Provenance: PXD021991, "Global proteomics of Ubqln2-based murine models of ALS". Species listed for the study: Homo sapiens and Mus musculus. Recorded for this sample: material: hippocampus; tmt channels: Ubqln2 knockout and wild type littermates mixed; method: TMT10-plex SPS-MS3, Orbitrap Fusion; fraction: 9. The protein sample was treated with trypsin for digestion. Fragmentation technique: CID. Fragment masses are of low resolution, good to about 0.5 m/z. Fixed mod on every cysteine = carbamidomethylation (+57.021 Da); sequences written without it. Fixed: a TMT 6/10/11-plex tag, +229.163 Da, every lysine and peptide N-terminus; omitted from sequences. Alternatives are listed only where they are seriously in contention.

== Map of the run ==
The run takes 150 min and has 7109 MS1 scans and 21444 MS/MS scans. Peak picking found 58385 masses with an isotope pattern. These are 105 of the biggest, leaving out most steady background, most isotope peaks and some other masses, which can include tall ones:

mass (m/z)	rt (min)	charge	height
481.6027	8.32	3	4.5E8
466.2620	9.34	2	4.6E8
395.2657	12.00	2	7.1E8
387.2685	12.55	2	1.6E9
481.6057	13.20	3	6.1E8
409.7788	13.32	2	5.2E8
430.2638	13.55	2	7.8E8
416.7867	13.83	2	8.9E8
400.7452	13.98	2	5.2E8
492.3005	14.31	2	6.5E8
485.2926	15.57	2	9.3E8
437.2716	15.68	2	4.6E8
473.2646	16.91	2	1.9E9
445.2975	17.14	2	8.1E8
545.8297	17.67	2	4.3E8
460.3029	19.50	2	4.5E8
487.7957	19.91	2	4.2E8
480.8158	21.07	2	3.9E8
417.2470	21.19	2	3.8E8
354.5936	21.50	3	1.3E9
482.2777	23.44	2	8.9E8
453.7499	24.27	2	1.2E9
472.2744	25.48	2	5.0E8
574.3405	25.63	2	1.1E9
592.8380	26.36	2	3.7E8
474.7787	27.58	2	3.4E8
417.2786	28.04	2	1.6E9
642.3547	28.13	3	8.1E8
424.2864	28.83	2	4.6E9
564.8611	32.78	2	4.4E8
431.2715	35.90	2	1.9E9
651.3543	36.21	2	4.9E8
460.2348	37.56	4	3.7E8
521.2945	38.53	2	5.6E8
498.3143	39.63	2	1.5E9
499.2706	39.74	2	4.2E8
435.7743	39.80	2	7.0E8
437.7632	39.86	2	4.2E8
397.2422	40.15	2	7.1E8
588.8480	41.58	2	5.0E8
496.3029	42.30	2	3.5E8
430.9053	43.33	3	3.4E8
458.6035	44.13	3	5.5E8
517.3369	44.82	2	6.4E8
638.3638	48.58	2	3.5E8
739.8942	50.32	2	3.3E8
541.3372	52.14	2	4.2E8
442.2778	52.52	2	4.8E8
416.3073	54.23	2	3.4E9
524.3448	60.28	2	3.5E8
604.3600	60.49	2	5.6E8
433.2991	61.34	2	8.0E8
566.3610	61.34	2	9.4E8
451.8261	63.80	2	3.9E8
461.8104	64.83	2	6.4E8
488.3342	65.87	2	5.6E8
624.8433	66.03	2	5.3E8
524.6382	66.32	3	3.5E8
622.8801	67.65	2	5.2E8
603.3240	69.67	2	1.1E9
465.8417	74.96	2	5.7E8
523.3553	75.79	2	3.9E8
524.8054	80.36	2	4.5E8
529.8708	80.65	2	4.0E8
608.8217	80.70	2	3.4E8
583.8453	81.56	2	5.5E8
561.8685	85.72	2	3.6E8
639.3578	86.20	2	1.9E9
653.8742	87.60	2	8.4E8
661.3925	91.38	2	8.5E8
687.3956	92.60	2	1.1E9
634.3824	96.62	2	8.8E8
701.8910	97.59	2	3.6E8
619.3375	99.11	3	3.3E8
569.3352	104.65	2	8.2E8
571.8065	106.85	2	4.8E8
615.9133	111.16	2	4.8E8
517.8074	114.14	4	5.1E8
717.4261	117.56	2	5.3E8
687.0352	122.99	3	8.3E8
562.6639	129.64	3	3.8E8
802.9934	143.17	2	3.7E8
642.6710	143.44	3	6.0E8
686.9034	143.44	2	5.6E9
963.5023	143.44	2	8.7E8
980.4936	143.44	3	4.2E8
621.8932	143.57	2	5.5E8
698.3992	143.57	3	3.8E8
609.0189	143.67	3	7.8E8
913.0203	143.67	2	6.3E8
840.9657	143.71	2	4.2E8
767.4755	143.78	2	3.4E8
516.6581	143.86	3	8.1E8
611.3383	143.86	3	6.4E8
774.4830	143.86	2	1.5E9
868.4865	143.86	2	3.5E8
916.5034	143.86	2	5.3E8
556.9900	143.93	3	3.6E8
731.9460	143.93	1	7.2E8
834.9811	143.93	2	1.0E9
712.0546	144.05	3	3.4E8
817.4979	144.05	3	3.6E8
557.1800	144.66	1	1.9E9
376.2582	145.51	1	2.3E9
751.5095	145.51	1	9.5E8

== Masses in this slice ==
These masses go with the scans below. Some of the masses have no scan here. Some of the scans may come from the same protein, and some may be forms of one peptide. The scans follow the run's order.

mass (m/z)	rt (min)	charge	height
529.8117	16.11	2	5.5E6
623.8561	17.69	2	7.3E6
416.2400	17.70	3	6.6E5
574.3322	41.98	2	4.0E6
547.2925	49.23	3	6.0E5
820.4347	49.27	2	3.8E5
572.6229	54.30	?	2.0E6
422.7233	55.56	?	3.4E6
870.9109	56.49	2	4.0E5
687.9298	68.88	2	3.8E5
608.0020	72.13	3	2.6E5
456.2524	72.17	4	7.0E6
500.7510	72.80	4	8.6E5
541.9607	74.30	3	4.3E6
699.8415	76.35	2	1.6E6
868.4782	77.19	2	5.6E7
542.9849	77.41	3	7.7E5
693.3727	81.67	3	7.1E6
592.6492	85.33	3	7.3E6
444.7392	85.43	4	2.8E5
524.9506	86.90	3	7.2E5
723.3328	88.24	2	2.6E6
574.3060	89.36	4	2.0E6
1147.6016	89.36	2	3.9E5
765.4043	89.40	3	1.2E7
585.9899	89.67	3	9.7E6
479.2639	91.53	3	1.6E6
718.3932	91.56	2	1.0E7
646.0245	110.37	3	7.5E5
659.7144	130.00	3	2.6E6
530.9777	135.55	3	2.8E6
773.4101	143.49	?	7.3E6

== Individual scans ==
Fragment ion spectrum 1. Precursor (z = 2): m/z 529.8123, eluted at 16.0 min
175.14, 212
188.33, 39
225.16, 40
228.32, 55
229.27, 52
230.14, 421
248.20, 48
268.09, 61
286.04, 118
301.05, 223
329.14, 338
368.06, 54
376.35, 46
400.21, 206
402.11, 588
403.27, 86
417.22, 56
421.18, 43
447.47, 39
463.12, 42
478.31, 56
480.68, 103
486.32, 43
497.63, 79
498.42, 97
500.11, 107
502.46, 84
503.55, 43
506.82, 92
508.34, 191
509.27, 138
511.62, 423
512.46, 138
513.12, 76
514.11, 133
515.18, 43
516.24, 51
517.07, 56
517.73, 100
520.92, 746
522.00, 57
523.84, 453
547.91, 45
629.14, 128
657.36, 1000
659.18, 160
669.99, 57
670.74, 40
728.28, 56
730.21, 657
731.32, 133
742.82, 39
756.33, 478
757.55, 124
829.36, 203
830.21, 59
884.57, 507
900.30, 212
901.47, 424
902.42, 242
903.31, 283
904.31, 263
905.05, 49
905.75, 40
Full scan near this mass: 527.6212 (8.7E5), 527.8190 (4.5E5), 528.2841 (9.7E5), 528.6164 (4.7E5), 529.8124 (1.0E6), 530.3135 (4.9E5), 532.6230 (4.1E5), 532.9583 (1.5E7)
Identified fragments: 175.14 = y1, 402.11 = y3, 659.18 = y5, 730.21 = y6, 329.14 = b1, 400.21 = b2, 657.36 = b4, 756.33 = b5, 884.57 = b6, 286.04 = y2-NH3, 513.12 = y4-H2O, 514.11 = y4-NH3, 301.05 = a1, 500.11 = a3, 520.92 = precursor-H2O²⁺, 403.27 = y3 isotope, 515.18 = y4-NH3 isotope, 731.32 = y6 isotope
Peptide call: VAQEVQR - 90%
From: Negative elongation factor D (Nelfcd, Q922L6)

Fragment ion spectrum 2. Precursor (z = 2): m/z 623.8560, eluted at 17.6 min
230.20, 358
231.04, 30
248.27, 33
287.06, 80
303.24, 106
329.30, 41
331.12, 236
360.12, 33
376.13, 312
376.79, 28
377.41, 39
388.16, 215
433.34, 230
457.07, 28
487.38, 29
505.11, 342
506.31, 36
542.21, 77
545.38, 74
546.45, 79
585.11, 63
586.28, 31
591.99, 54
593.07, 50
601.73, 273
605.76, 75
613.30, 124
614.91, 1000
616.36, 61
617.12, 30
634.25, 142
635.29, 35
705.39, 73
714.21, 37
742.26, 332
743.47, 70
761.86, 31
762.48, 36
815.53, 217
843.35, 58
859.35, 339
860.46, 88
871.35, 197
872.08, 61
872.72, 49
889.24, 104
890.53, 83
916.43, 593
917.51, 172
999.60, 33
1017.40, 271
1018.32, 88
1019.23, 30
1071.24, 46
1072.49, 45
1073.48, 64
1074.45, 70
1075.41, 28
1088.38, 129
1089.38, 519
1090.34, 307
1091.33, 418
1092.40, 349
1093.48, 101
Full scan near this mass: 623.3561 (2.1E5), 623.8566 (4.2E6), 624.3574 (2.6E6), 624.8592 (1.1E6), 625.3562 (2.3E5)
Identified fragments: 376.13 = y1, 505.11 = y2, 634.25 = y3, 705.39 = y4, 859.35 = y6, 916.43 = y7, 331.12 = b1, 388.16 = b2, 542.21 = b4, 613.30 = b5, 742.26 = b6, 871.35 = b7, 303.24 = a1, 360.12 = a2, 843.35 = a7, 614.91 = precursor-H2O²⁺, 635.29 = y3 isotope, 860.46 = y6 isotope, 917.51 = y7 isotope
Peptide call: TGPGAEEK - 99%
From: Pleckstrin homology domain containing, family A member 5 (Plekha5, E9Q6H8)

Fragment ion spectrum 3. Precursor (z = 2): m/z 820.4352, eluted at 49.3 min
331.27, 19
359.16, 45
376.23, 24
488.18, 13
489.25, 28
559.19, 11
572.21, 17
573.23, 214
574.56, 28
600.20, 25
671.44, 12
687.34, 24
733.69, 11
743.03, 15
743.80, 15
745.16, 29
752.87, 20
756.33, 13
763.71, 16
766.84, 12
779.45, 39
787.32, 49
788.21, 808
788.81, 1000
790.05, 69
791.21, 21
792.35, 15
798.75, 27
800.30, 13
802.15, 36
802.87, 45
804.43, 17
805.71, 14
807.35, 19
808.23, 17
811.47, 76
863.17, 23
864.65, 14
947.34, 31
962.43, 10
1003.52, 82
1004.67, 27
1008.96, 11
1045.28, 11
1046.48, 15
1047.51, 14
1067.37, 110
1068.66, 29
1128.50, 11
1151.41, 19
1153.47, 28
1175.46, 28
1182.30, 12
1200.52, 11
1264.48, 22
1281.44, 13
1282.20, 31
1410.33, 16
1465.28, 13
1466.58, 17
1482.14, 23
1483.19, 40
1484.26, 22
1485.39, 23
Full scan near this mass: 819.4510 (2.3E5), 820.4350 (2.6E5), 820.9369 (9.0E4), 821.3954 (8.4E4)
Identified fragments: 376.23 = y1, 489.25 = y2, 1067.37 = y8, 573.23 = b3, 600.20 = y3-H2O, 687.34 = y4-H2O, 811.47 = precursor-H2O²⁺
Peptide call: EVDGM(ox)GTSEIK - 98%
From: Ryanodine receptor 2 (Ryr2, E9Q401)

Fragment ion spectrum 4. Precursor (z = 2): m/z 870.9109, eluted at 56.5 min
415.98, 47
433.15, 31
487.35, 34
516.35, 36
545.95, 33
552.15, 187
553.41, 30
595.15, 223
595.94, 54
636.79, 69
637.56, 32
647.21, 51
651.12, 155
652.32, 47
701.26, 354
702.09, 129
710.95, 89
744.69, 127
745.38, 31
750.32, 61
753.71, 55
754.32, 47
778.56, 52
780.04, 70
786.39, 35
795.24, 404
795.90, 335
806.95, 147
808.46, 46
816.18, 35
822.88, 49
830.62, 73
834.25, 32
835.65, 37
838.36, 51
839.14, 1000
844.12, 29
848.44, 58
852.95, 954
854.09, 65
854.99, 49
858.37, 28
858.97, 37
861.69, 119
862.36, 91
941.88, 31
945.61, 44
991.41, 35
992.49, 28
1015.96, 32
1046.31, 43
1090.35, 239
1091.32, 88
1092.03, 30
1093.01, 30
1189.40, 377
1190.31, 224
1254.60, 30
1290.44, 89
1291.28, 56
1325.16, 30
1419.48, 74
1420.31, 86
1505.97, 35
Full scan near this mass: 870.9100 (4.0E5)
Identified fragments: 552.15 = y5, 651.12 = y6, 750.32 = y7, 415.98 = b2, 647.21 = b4, 991.41 = b7, 1090.35 = b8, 1189.40 = b9, 1290.44 = b10, 1419.48 = b11, 858.37 = b6-H2O, 861.69 = precursor-H2O²⁺, 1091.32 = b8 isotope, 1190.31 = b9 isotope, 1291.28 = b10 isotope
Peptide call: SVACQTDVVTESTD - 99%
From: Cortactin-binding protein 2 (Cttnbp2, B9EJA2)

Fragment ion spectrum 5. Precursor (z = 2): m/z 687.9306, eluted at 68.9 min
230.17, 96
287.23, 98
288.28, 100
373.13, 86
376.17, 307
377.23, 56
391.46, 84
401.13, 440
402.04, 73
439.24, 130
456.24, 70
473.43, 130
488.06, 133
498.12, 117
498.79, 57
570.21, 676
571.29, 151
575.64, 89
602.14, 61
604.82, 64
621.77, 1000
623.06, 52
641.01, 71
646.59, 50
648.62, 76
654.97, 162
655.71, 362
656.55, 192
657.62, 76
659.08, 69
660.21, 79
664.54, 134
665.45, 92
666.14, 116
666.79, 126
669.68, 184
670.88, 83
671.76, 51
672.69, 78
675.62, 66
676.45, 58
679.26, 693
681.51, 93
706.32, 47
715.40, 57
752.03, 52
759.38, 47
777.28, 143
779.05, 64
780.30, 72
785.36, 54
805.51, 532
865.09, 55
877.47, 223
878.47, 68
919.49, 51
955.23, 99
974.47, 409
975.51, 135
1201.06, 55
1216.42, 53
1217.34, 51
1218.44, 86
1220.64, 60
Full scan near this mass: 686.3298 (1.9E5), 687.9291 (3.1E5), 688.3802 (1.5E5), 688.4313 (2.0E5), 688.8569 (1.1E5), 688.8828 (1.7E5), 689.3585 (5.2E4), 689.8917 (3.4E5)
Identified fragments: 376.17 = y1, 473.43 = y2, 570.21 = y3, 780.30 = y5, 877.47 = y6, 439.24 = y6²⁺, 974.47 = y7, 488.06 = y7²⁺, 287.23 = b1, 401.13 = b2, 498.12 = b3, 805.51 = b6, 456.24 = y2-NH3, 373.13 = a2, 679.26 = precursor-H2O²⁺, 377.23 = y1 isotope, 402.04 = b2 isotope, 571.29 = y3 isotope, 878.47 = y6 isotope, 975.51 = y7 isotope
Peptide call: GNPPPIPPK - 99%
From: Cortactin-binding protein 2 (Cttnbp2, B9EJA2) (or a close relative)

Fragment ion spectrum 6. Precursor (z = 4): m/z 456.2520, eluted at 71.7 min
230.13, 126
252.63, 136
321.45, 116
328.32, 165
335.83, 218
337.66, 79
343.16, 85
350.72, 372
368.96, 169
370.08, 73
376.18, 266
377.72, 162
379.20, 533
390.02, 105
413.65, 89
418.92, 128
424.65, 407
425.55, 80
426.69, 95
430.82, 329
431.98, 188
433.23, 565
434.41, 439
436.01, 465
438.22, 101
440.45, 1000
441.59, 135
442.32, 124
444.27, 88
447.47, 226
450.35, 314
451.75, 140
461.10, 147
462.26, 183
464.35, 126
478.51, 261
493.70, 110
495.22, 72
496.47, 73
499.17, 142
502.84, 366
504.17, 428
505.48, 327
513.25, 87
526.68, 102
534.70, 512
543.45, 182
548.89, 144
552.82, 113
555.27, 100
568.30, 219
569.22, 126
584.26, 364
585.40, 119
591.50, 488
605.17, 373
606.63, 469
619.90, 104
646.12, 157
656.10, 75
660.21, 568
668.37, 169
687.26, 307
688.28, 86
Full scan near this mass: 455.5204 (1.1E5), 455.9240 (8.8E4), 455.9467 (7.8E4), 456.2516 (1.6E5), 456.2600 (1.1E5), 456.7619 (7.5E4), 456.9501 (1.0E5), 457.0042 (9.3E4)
Identified fragments: 376.18 = y1, 433.23 = y2, 504.17 = y3, 502.84 = y7²⁺, 568.30 = y8²⁺, 390.02 = b1, 461.10 = b2, 687.26 = b4, 534.70 = b7²⁺, 591.50 = b8²⁺, 660.21 = b9²⁺, 440.45 = b9³⁺, 478.51 = b6²⁺ or y11³⁺, 688.28 = b4 isotope
Peptide call: CAPEMHLIHAGK - 99%
From: Ryanodine receptor 2 (Ryr2, E9Q401)

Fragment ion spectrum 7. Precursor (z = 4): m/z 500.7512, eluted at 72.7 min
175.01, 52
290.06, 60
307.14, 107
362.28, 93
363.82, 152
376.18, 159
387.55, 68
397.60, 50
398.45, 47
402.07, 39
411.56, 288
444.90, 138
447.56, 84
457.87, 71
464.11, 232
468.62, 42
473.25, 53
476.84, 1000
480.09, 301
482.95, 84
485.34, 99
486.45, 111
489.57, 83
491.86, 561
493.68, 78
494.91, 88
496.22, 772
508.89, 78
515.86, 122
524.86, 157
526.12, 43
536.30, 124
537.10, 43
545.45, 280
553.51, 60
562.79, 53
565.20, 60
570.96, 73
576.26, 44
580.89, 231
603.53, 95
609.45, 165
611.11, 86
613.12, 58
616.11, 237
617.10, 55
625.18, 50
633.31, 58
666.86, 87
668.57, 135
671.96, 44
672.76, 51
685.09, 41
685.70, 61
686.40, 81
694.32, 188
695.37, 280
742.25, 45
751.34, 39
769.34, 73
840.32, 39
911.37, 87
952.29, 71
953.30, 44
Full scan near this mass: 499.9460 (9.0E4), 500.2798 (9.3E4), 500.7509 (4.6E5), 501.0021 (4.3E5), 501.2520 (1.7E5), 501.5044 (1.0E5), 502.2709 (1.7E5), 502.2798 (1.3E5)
Identified fragments: 175.01 = y1, 290.06 = y2, 307.14 = y5²⁺, 742.25 = y6, 476.84 = y8²⁺, 545.45 = y9²⁺, 580.89 = y10²⁺, 616.11 = y11²⁺, 666.86 = y12²⁺, 695.37 = y13²⁺, 769.34 = b5, 840.32 = b6, 911.37 = b7, 524.86 = b8²⁺, 694.32 = b11²⁺, 609.45 = b15³⁺, 751.34 = b5-H2O, 515.86 = b8-H2O²⁺, 464.11 = b2 or y13³⁺, 496.22 = precursor-H2O⁴⁺
Peptide call: FSFGTAAHPIEHGEDR - 99%
From: Ubiquitin carboxyl-terminal hydrolase 32 (Usp32, F8VPZ3)

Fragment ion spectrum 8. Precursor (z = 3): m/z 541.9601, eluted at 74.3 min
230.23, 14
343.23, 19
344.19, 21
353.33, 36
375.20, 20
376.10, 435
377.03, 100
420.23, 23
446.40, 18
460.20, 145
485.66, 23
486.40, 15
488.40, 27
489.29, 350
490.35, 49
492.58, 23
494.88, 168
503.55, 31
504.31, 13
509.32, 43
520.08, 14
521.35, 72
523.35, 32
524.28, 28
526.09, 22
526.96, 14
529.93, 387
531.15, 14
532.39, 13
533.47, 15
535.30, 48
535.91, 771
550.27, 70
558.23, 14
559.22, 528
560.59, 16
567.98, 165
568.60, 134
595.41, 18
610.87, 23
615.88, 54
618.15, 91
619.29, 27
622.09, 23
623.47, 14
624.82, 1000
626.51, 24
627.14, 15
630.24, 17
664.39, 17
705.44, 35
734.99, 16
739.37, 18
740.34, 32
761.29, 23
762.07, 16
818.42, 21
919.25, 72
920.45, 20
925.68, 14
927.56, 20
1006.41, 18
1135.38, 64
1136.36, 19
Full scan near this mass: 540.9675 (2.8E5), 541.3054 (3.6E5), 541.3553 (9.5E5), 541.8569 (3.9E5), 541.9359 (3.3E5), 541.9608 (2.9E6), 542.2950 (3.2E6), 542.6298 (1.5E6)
Identified fragments: 376.10 = y1, 489.29 = y2, 618.15 = y3, 705.44 = y4, 353.33 = y4²⁺, 526.09 = y8²⁺, 761.29 = b5, 818.42 = b6, 919.25 = b7, 460.20 = b7²⁺, 503.55 = b8²⁺, 1135.38 = b9, 567.98 = b9²⁺, 624.82 = b10²⁺, 494.88 = b8-H2O²⁺, 559.22 = b9-H2O²⁺, 615.88 = b10-H2O²⁺, 535.91 = precursor-H2O³⁺, 377.03 = y1 isotope, 490.35 = y2 isotope, 619.29 = y3 isotope, 920.45 = b7 isotope, 1136.36 = b9 isotope
Peptide call: EVDGMGTSEIK - 99%
From: Ryanodine receptor 2 (Ryr2, E9Q401)

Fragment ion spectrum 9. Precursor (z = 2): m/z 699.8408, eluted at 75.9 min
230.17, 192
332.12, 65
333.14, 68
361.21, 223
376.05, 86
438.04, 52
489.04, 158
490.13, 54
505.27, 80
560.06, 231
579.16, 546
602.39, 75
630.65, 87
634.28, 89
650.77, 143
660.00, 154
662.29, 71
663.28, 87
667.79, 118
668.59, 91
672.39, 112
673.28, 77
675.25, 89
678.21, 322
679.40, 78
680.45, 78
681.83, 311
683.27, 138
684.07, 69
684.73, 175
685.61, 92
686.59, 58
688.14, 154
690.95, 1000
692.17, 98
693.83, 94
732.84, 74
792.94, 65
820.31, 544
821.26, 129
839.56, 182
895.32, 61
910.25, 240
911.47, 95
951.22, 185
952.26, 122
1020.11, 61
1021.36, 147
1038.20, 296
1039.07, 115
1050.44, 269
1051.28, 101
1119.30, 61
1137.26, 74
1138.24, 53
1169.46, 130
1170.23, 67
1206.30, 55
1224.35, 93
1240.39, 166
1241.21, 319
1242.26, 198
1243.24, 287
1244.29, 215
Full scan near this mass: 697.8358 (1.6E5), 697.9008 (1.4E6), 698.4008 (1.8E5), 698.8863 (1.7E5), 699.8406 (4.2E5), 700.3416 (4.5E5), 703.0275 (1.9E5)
Identified fragments: 579.16 = y5, 910.25 = y8, 1038.20 = y9, 361.21 = b1, 489.04 = b2, 560.06 = b3, 820.31 = b5, 951.22 = b6, 1050.44 = b7, 1137.26 = b8, 1224.35 = b9, 332.12 = y3-NH3, 1021.36 = y9-NH3, 1119.30 = b8-H2O, 1206.30 = b9-H2O, 333.14 = a1, 663.28 = a4, 690.95 = precursor-H2O²⁺, 490.13 = b2 isotope, 821.26 = b5 isotope, 952.26 = b6 isotope, 1039.07 = y9 isotope, 1051.28 = b7 isotope, 1138.24 = b8 isotope
Peptide call: MQAMEMVSSR - 99%
From: [F-actin]-monooxygenase MICAL3 (Mical3, Q8CJ19)

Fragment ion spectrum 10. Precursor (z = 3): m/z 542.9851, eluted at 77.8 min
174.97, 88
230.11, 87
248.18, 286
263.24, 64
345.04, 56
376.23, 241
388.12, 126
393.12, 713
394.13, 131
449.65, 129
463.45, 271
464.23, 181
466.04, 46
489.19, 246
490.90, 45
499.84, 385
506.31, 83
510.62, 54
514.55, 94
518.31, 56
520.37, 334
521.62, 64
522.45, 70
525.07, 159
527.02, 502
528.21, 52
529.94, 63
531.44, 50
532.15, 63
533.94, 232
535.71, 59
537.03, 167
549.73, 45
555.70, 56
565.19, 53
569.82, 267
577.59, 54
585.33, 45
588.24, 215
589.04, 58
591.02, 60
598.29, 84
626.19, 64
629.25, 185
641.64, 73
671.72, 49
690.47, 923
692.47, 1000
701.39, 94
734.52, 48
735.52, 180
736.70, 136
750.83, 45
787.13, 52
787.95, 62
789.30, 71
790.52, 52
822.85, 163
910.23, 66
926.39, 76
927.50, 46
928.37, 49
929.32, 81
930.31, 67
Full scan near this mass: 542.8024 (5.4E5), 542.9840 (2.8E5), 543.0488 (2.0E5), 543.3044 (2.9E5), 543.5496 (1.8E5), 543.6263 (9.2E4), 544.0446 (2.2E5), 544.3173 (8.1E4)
Identified fragments: 376.23 = y1, 489.19 = y2, 588.24 = y3, 701.39 = y4, 499.84 = y6²⁺, 629.25 = b4, 789.30 = b5, 926.39 = b6, 463.45 = b6²⁺, 520.37 = b7²⁺, 569.82 = b8²⁺, 537.03 = precursor-H2O³⁺, 927.50 = b6 isotope
Peptide call: VQGDCHLVLK - 99%
From: BAI1-associated protein 3 (Baiap3, Q80TT2)

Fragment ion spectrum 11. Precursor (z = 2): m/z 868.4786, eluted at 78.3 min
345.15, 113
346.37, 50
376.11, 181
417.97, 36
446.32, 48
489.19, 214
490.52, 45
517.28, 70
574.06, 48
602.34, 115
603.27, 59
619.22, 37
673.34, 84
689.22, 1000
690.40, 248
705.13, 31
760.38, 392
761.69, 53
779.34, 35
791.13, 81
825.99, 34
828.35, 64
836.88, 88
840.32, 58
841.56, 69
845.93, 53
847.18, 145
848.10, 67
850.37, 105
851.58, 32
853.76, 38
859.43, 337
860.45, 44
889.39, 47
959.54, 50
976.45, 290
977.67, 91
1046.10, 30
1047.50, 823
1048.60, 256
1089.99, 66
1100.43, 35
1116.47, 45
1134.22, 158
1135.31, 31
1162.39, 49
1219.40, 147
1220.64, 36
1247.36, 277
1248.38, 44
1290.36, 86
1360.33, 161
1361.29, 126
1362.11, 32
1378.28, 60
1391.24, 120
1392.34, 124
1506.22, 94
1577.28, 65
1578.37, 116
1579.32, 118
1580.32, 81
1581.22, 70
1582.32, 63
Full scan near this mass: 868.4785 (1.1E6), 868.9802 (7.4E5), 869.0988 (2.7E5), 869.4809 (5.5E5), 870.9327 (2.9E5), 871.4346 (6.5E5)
Identified fragments: 376.11 = y1, 602.34 = y3, 673.34 = y4, 760.38 = y5, 889.39 = y6, 1047.50 = y8, 1162.39 = y9, 1219.40 = y10, 1290.36 = y11, 345.15 = b1, 446.32 = b2, 517.28 = b3, 574.06 = b4, 689.22 = b5, 847.18 = b7, 1134.22 = b10, 1247.36 = b11, 1360.33 = b12, 959.54 = y7-NH3, 1116.47 = b10-H2O, 489.19 = y2 or a3, 976.45 = y7 or b8, 859.43 = precursor-H2O²⁺, 603.27 = y3 isotope, 690.40 = b5 isotope, 848.10 = b7 isotope, 1048.60 = y8 isotope, 1135.31 = b10 isotope, 1248.38 = b11 isotope, 1361.29 = b12 isotope
Peptide call: DTAGDASESALLK - 99%
From: Sodium/potassium-transporting ATPase subunit alpha-2 (Atp1a2, Q6PIE5)

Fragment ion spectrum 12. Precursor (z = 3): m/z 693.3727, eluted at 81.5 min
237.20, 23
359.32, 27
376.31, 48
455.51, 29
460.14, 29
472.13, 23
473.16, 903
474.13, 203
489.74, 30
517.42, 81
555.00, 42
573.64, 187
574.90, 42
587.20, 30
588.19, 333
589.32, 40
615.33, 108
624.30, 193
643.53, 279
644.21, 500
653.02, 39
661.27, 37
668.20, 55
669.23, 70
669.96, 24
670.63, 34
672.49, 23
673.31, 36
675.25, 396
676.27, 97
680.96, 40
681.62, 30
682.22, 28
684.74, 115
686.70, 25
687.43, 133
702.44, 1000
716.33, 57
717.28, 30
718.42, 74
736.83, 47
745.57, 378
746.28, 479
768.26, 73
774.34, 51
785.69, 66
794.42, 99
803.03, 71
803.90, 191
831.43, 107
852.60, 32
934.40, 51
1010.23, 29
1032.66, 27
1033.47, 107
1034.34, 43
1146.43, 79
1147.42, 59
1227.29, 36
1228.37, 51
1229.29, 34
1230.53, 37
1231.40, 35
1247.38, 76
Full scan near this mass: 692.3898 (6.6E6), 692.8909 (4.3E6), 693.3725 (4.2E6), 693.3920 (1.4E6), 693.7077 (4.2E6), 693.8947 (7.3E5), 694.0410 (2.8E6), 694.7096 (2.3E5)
Identified fragments: 588.19 = y3, 675.25 = y4, 774.34 = y5, 831.43 = y6, 680.96 = y11²⁺, 661.27 = b4, 934.40 = b7, 1033.47 = b8, 517.42 = b8²⁺, 1146.43 = b9, 573.64 = b9²⁺, 624.30 = b10²⁺, 702.44 = b12²⁺, 746.28 = b13²⁺, 1230.53 = b10-NH3, 615.33 = b10-H2O²⁺, 473.16 = y2 or b2, 644.21 = b4-NH3 or b11-H2O²⁺, 794.42 = b14-H2O²⁺ or y14-H2O²⁺, 687.43 = precursor-H2O³⁺, 589.32 = y3 isotope, 676.27 = y4 isotope, 1034.34 = b8 isotope, 1147.42 = b9 isotope, 1231.40 = b10-NH3 isotope
Peptide call: NETSGSEVLTGVSDPK - 99%
From: Gamma-aminobutyric acid receptor subunit beta-1 (Gabrb1, P50571)

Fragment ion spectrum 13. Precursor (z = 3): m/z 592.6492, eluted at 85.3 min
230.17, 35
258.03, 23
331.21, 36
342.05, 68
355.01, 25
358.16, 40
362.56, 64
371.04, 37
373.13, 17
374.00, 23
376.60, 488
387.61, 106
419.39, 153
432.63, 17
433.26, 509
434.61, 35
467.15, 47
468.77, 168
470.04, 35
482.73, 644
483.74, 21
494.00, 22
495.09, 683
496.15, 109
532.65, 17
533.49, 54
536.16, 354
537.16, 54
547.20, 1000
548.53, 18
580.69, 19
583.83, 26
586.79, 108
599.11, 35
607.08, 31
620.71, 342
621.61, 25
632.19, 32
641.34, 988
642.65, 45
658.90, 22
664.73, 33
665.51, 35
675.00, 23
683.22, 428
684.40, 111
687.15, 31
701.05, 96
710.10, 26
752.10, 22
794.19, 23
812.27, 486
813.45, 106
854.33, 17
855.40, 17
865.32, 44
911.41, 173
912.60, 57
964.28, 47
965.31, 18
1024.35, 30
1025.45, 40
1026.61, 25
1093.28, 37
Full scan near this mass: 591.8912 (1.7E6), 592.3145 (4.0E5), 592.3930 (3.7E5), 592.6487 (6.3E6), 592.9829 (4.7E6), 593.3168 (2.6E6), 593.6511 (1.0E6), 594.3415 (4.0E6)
Identified fragments: 536.16 = y2, 683.22 = y3, 342.05 = y3²⁺, 812.27 = y4, 911.41 = y5, 1024.35 = y6, 641.34 = y8²⁺, 495.09 = b2, 376.60 = b4²⁺, 865.32 = b5, 433.26 = b5²⁺, 482.73 = b6²⁺, 547.20 = b7²⁺, 620.71 = b8²⁺, 794.19 = y4-H2O, 467.15 = a2, 701.05 = b9²⁺ or y9-H2O²⁺, 586.79 = precursor-H2O³⁺, 496.15 = b2 isotope, 537.16 = y2 isotope, 684.40 = y3 isotope, 813.45 = y4 isotope, 912.60 = y5 isotope
Peptide call: QHPCLVEFCK - 99%
From: Ryanodine receptor 2 (Ryr2, E9Q401)

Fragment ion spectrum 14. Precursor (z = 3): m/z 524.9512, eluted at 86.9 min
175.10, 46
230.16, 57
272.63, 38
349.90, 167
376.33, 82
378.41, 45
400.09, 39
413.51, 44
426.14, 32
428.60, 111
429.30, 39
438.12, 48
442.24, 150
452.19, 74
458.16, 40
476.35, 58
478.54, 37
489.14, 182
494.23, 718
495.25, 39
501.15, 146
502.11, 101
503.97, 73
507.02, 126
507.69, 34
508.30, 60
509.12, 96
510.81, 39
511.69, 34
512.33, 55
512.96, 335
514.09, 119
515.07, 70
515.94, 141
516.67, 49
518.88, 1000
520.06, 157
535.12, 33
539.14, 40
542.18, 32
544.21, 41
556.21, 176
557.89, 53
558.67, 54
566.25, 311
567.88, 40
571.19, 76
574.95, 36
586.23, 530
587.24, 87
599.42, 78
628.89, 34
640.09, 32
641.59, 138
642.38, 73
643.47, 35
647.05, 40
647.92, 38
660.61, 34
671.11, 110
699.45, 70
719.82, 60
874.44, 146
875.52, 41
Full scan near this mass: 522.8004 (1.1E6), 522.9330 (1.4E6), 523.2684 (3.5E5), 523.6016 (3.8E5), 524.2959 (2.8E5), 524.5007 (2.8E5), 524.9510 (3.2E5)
Identified fragments: 175.10 = y1, 442.24 = y4, 699.45 = y7, 489.14 = b3, 874.44 = b8, 566.25 = b11²⁺, 671.11 = b13²⁺, 428.60 = b8-H2O²⁺, 494.23 = y11²⁺ or b9²⁺, 586.23 = y6 or b4, 518.88 = precursor-H2O³⁺, 875.52 = b8 isotope
Peptide call: AGMPGSSGLGSPLGR - 98%
From: Bridge-like lipid transfer protein family member 1 (Bltp1, A2AAE1)

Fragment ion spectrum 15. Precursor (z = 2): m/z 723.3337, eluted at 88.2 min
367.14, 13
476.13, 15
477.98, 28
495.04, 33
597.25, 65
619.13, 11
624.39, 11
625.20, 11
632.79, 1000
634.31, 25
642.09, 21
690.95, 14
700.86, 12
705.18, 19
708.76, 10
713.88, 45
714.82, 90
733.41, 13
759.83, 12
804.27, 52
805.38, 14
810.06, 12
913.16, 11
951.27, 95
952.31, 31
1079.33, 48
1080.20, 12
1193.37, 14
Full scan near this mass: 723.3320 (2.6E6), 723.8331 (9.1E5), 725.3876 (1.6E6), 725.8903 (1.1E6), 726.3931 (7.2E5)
Identified fragments: 495.04 = y4, 642.09 = y5, 804.27 = b5, 951.27 = b6, 1079.33 = b7, 1193.37 = b8, 477.98 = y4-NH3, 805.38 = b5 isotope, 952.31 = b6 isotope, 1080.20 = b7 isotope
Peptide call: EMQDAFQNAY - 99%
From: Sodium/potassium-transporting ATPase subunit alpha-2 (Atp1a2, Q6PIE5)

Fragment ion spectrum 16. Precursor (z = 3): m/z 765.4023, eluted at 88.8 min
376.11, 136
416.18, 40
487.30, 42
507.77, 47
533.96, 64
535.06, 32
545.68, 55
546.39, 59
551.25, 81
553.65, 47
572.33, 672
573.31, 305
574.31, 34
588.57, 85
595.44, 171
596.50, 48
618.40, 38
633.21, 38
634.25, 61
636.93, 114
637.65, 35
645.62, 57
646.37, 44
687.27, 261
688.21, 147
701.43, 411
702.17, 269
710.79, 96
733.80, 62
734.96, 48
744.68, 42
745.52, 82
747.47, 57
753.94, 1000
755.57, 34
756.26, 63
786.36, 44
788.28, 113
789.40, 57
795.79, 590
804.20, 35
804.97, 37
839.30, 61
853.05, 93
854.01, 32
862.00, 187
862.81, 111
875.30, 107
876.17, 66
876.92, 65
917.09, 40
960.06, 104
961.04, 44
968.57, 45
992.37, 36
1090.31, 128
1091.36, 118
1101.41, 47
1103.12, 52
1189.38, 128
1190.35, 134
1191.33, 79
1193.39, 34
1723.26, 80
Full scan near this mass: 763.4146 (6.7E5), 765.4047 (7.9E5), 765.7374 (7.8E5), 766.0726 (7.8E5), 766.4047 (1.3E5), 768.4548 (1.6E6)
Compared with scan 4, this peptide measures about 553.38 Da heavier. The peaks in common include scan 4's b2, b8 and b9.
Identified fragments: 376.11 = y1, 572.33 = y3, 687.27 = y4, 788.28 = y5, 875.30 = y6, 553.65 = y8²⁺, 416.18 = b2, 1090.31 = b8, 545.68 = b8²⁺, 1189.38 = b9, 595.44 = b9²⁺, 645.62 = b10²⁺, 710.79 = b11²⁺, 753.94 = b12²⁺, 804.20 = b13²⁺, 862.00 = b14²⁺, 960.06 = b16²⁺, 636.93 = b10-H2O²⁺, 744.68 = b12-H2O²⁺, 701.43 = b11-H2O²⁺ or y11-NH3²⁺, 795.79 = b13-H2O²⁺ or b13-NH3²⁺, 573.31 = y3 isotope, 688.21 = y4 isotope, 789.40 = y5 isotope
Peptide call: SVACQTDVVTESTDPVK - 99%
From: Cortactin-binding protein 2 (Cttnbp2, B9EJA2)

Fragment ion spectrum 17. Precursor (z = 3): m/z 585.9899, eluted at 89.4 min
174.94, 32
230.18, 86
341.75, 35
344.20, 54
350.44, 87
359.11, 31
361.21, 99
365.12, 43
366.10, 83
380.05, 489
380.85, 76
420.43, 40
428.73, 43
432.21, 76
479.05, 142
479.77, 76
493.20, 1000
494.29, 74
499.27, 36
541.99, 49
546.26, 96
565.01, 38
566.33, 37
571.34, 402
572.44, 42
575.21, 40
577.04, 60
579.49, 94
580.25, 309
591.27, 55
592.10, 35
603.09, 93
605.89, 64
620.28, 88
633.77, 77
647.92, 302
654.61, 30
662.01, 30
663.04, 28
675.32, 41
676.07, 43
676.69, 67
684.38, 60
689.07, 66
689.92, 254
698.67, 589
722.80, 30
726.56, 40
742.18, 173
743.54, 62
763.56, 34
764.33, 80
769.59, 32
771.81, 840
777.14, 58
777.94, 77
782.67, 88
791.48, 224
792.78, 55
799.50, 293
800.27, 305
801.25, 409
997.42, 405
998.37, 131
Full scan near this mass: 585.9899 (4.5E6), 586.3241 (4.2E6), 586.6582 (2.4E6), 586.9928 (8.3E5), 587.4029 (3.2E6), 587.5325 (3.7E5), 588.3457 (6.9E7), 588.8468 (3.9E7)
Identified fragments: 997.42 = y8, 499.27 = y8²⁺, 605.89 = y10²⁺, 432.21 = b2, 546.26 = b3, 603.09 = b4, 380.05 = b5²⁺, 428.73 = b6²⁺, 493.20 = b7²⁺, 541.99 = b8²⁺, 591.27 = b9²⁺, 647.92 = b10²⁺, 791.48 = b12²⁺, 344.20 = y2-NH3, 782.67 = b12-H2O²⁺, 361.21 = y2 or b1, 698.67 = y12²⁺ or b11²⁺, 580.25 = precursor-H2O³⁺, 998.37 = y8 isotope
Peptide call: MANGRPEPVITWR - 99%
From: Limbic system-associated membrane protein (Lsamp, Q8BLK3)

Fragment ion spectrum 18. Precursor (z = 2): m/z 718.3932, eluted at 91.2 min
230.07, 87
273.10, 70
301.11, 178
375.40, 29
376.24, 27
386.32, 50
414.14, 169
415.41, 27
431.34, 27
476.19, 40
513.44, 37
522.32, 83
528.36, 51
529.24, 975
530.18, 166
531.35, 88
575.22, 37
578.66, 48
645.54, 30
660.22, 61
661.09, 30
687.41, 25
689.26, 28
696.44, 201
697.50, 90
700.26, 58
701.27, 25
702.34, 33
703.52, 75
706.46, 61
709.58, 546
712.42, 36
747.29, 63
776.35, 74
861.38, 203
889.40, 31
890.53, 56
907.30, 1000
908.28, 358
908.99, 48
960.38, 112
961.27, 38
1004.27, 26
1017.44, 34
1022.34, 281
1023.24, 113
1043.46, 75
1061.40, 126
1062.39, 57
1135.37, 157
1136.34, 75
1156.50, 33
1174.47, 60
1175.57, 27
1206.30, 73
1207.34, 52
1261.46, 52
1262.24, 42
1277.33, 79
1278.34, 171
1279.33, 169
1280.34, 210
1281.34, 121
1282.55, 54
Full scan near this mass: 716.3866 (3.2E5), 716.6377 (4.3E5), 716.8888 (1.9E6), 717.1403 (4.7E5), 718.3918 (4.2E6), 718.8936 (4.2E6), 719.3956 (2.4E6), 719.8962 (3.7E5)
Identified fragments: 476.19 = y4, 575.22 = y5, 689.26 = y6, 776.35 = y7, 907.30 = y8, 1022.34 = y9, 1135.37 = y10, 301.11 = b1, 414.14 = b2, 529.24 = b3, 660.22 = b4, 747.29 = b5, 861.38 = b6, 960.38 = b7, 1061.40 = b8, 1174.47 = b9, 1261.46 = b10, 889.40 = y8-H2O, 1004.27 = y9-H2O, 1043.46 = b8-H2O, 1156.50 = b9-H2O, 273.10 = a1, 709.58 = precursor-H2O²⁺, 530.18 = b3 isotope, 661.09 = b4 isotope, 908.28 = y8 isotope, 961.27 = b7 isotope, 1023.24 = y9 isotope, 1062.39 = b8 isotope, 1136.34 = y10 isotope, 1175.57 = b9 isotope
Peptide call: AIDMSNVTLSR - 99%
From: Ryanodine receptor 2 (Ryr2, E9Q401)

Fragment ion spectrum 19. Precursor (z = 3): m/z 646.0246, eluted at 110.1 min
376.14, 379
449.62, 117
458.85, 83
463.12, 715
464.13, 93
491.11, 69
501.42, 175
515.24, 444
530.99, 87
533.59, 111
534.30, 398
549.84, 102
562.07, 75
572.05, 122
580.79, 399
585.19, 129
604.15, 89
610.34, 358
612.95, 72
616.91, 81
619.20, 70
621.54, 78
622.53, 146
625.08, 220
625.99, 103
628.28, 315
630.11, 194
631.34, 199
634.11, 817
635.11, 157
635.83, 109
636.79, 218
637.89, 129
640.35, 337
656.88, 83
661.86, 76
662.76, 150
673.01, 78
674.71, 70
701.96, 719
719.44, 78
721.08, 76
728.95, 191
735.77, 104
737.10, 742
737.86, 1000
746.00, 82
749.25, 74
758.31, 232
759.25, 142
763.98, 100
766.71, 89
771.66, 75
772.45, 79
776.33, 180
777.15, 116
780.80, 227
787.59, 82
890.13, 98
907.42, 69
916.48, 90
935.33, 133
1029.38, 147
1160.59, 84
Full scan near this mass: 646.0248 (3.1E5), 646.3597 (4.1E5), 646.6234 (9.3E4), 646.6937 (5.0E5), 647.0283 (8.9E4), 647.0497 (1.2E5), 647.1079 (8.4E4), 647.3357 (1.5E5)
Identified fragments: 376.14 = y1, 463.12 = y2, 534.30 = y3, 776.33 = y5, 907.42 = y6, 758.31 = b6, 916.48 = b8, 458.85 = b8²⁺, 1029.38 = b9, 515.24 = b9²⁺, 1160.59 = b10, 580.79 = b10²⁺, 701.96 = b12²⁺, 737.86 = b13²⁺, 780.80 = b14²⁺, 449.62 = b8-H2O²⁺, 640.35 = precursor-H2O³⁺, 464.13 = y2 isotope, 759.25 = b6 isotope, 777.15 = y5 isotope
Peptide call: GDGVTVTGLMNQASK - 99%
From: Protein FAM185A (Fam185a, Q7TPD2)

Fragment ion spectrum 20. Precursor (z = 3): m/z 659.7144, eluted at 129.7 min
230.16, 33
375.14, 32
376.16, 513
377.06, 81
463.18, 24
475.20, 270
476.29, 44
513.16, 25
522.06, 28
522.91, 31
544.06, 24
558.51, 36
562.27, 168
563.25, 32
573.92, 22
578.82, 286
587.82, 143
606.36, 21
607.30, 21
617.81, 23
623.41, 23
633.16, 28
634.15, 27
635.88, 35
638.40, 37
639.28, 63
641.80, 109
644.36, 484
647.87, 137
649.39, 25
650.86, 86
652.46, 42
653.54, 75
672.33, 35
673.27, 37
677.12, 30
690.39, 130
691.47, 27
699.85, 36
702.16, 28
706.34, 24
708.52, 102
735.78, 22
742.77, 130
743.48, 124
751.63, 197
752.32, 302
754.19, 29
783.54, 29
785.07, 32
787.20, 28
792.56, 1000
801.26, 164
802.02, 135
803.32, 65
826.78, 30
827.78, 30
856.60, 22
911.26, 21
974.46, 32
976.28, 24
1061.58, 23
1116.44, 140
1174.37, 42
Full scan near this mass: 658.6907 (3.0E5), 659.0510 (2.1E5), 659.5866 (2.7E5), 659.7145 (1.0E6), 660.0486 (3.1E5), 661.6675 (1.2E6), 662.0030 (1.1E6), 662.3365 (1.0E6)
Identified fragments: 376.16 = y1, 475.20 = y2, 562.27 = y3, 690.39 = y4, 803.32 = y5, 974.46 = b7, 1061.58 = b8, 587.82 = b9²⁺, 644.36 = b10²⁺, 708.52 = b11²⁺, 752.32 = b12²⁺, 801.26 = b13²⁺, 672.33 = y4-H2O, 673.27 = y4-NH3, 578.82 = b9-H2O²⁺, 742.77 = b12-H2O²⁺, 792.56 = b13-H2O²⁺, 377.06 = y1 isotope, 476.29 = y2 isotope, 563.25 = y3 isotope, 691.47 = y4 isotope
Peptide call: IDTEQGTSILQSVK - 99%
From: Protein FAM185A (Fam185a, Q7TPD2)

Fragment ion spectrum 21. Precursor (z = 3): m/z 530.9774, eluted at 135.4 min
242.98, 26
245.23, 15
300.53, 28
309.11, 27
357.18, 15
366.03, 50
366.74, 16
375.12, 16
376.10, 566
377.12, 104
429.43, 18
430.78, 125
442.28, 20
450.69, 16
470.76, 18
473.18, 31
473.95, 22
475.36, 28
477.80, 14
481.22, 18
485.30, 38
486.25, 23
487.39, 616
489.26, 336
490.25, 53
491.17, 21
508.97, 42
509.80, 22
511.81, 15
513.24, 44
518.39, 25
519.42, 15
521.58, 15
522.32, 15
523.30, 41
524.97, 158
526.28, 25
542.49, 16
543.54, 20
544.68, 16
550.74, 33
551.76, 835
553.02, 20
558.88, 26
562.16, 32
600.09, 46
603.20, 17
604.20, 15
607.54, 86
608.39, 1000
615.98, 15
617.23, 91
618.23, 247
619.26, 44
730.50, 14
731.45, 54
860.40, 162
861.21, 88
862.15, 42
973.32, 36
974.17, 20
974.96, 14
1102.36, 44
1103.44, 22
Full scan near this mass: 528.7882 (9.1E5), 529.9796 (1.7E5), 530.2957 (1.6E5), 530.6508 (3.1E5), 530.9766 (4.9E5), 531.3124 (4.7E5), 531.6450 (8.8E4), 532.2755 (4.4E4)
Identified fragments: 376.10 = y1, 489.26 = y2, 618.23 = y3, 617.23 = y8²⁺, 973.32 = b6, 487.39 = b6²⁺, 1102.36 = b7, 551.76 = b7²⁺, 608.39 = b8²⁺, 860.40 = y5-H2O, 430.78 = y5-H2O²⁺, 524.97 = precursor-H2O³⁺, 377.12 = y1 isotope, 490.25 = y2 isotope, 619.26 = y3 isotope, 861.21 = y5-H2O isotope, 974.17 = b6 isotope, 1103.44 = b7 isotope
Peptide call: EQIIEMELK - 99%
From: Stalled ribosome sensor GCN1 (Gcn1, E9PVA8)

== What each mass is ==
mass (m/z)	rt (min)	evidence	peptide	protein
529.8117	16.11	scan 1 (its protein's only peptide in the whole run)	VAQEVQR	Nelfcd (rests on one peptide)
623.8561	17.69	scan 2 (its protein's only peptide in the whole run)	TGPGAEEK	Plekha5 (rests on one peptide)
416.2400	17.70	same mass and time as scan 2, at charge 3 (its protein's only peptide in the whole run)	TGPGAEEK	Plekha5 (rests on one peptide)
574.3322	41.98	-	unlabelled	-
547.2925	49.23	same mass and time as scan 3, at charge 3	EVDGM(ox)GTSEIK	Ryr2
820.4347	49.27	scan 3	EVDGM(ox)GTSEIK	Ryr2
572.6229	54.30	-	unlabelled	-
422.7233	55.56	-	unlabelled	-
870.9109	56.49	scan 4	SVACQTDVVTESTD	Cttnbp2
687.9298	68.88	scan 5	GNPPPIPPK	Cttnbp2 (or a close relative)
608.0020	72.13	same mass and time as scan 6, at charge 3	CAPEMHLIHAGK	Ryr2
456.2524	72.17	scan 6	CAPEMHLIHAGK	Ryr2
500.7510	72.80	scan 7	FSFGTAAHPIEHGEDR	Usp32
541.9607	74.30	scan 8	EVDGMGTSEIK	Ryr2
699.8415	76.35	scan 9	MQAMEMVSSR	Mical3
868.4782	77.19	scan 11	DTAGDASESALLK	Atp1a2
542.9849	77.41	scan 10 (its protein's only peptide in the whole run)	VQGDCHLVLK	Baiap3 (rests on one peptide)
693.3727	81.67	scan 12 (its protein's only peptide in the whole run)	NETSGSEVLTGVSDPK	Gabrb1 (rests on one peptide)
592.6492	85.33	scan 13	QHPCLVEFCK	Ryr2
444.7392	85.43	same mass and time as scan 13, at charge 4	QHPCLVEFCK	Ryr2
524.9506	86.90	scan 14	AGMPGSSGLGSPLGR	Bltp1
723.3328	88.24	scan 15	EMQDAFQNAY	Atp1a2
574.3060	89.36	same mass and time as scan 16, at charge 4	SVACQTDVVTESTDPVK	Cttnbp2
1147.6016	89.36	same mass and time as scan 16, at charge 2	SVACQTDVVTESTDPVK	Cttnbp2
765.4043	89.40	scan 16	SVACQTDVVTESTDPVK	Cttnbp2
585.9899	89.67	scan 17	MANGRPEPVITWR	Lsamp
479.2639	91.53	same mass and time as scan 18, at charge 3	AIDMSNVTLSR	Ryr2
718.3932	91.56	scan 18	AIDMSNVTLSR	Ryr2
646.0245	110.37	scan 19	GDGVTVTGLMNQASK	Fam185a
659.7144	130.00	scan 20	IDTEQGTSILQSVK	Fam185a
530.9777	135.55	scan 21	EQIIEMELK	Gcn1
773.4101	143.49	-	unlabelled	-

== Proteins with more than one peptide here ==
- Scans 3, 6, 8, 13 and 18: 4 peptides of Ryanodine receptor 2 (Ryr2, E9Q401). These scans cover residues 345-355, 914-923, 2401-2412 and 2824-2834 of its 4966 residues.
- Scans 4, 5 and 16: 3 peptides of Cortactin-binding protein 2 (Cttnbp2, B9EJA2). These scans cover residues 303-319 and 537-545 of its 1648 residues. 1 of the peptides could also come from a close relative.
- Scans 11 and 15: 2 peptides of Sodium/potassium-transporting ATPase subunit alpha-2 (Atp1a2, Q6PIE5). These scans cover residues 444-456 and 530-539 of its 1020 residues.
- Scans 19 and 20: 2 peptides of Protein FAM185A (Fam185a, Q7TPD2). These scans cover residues 160-173 and 335-349 of its 378 residues.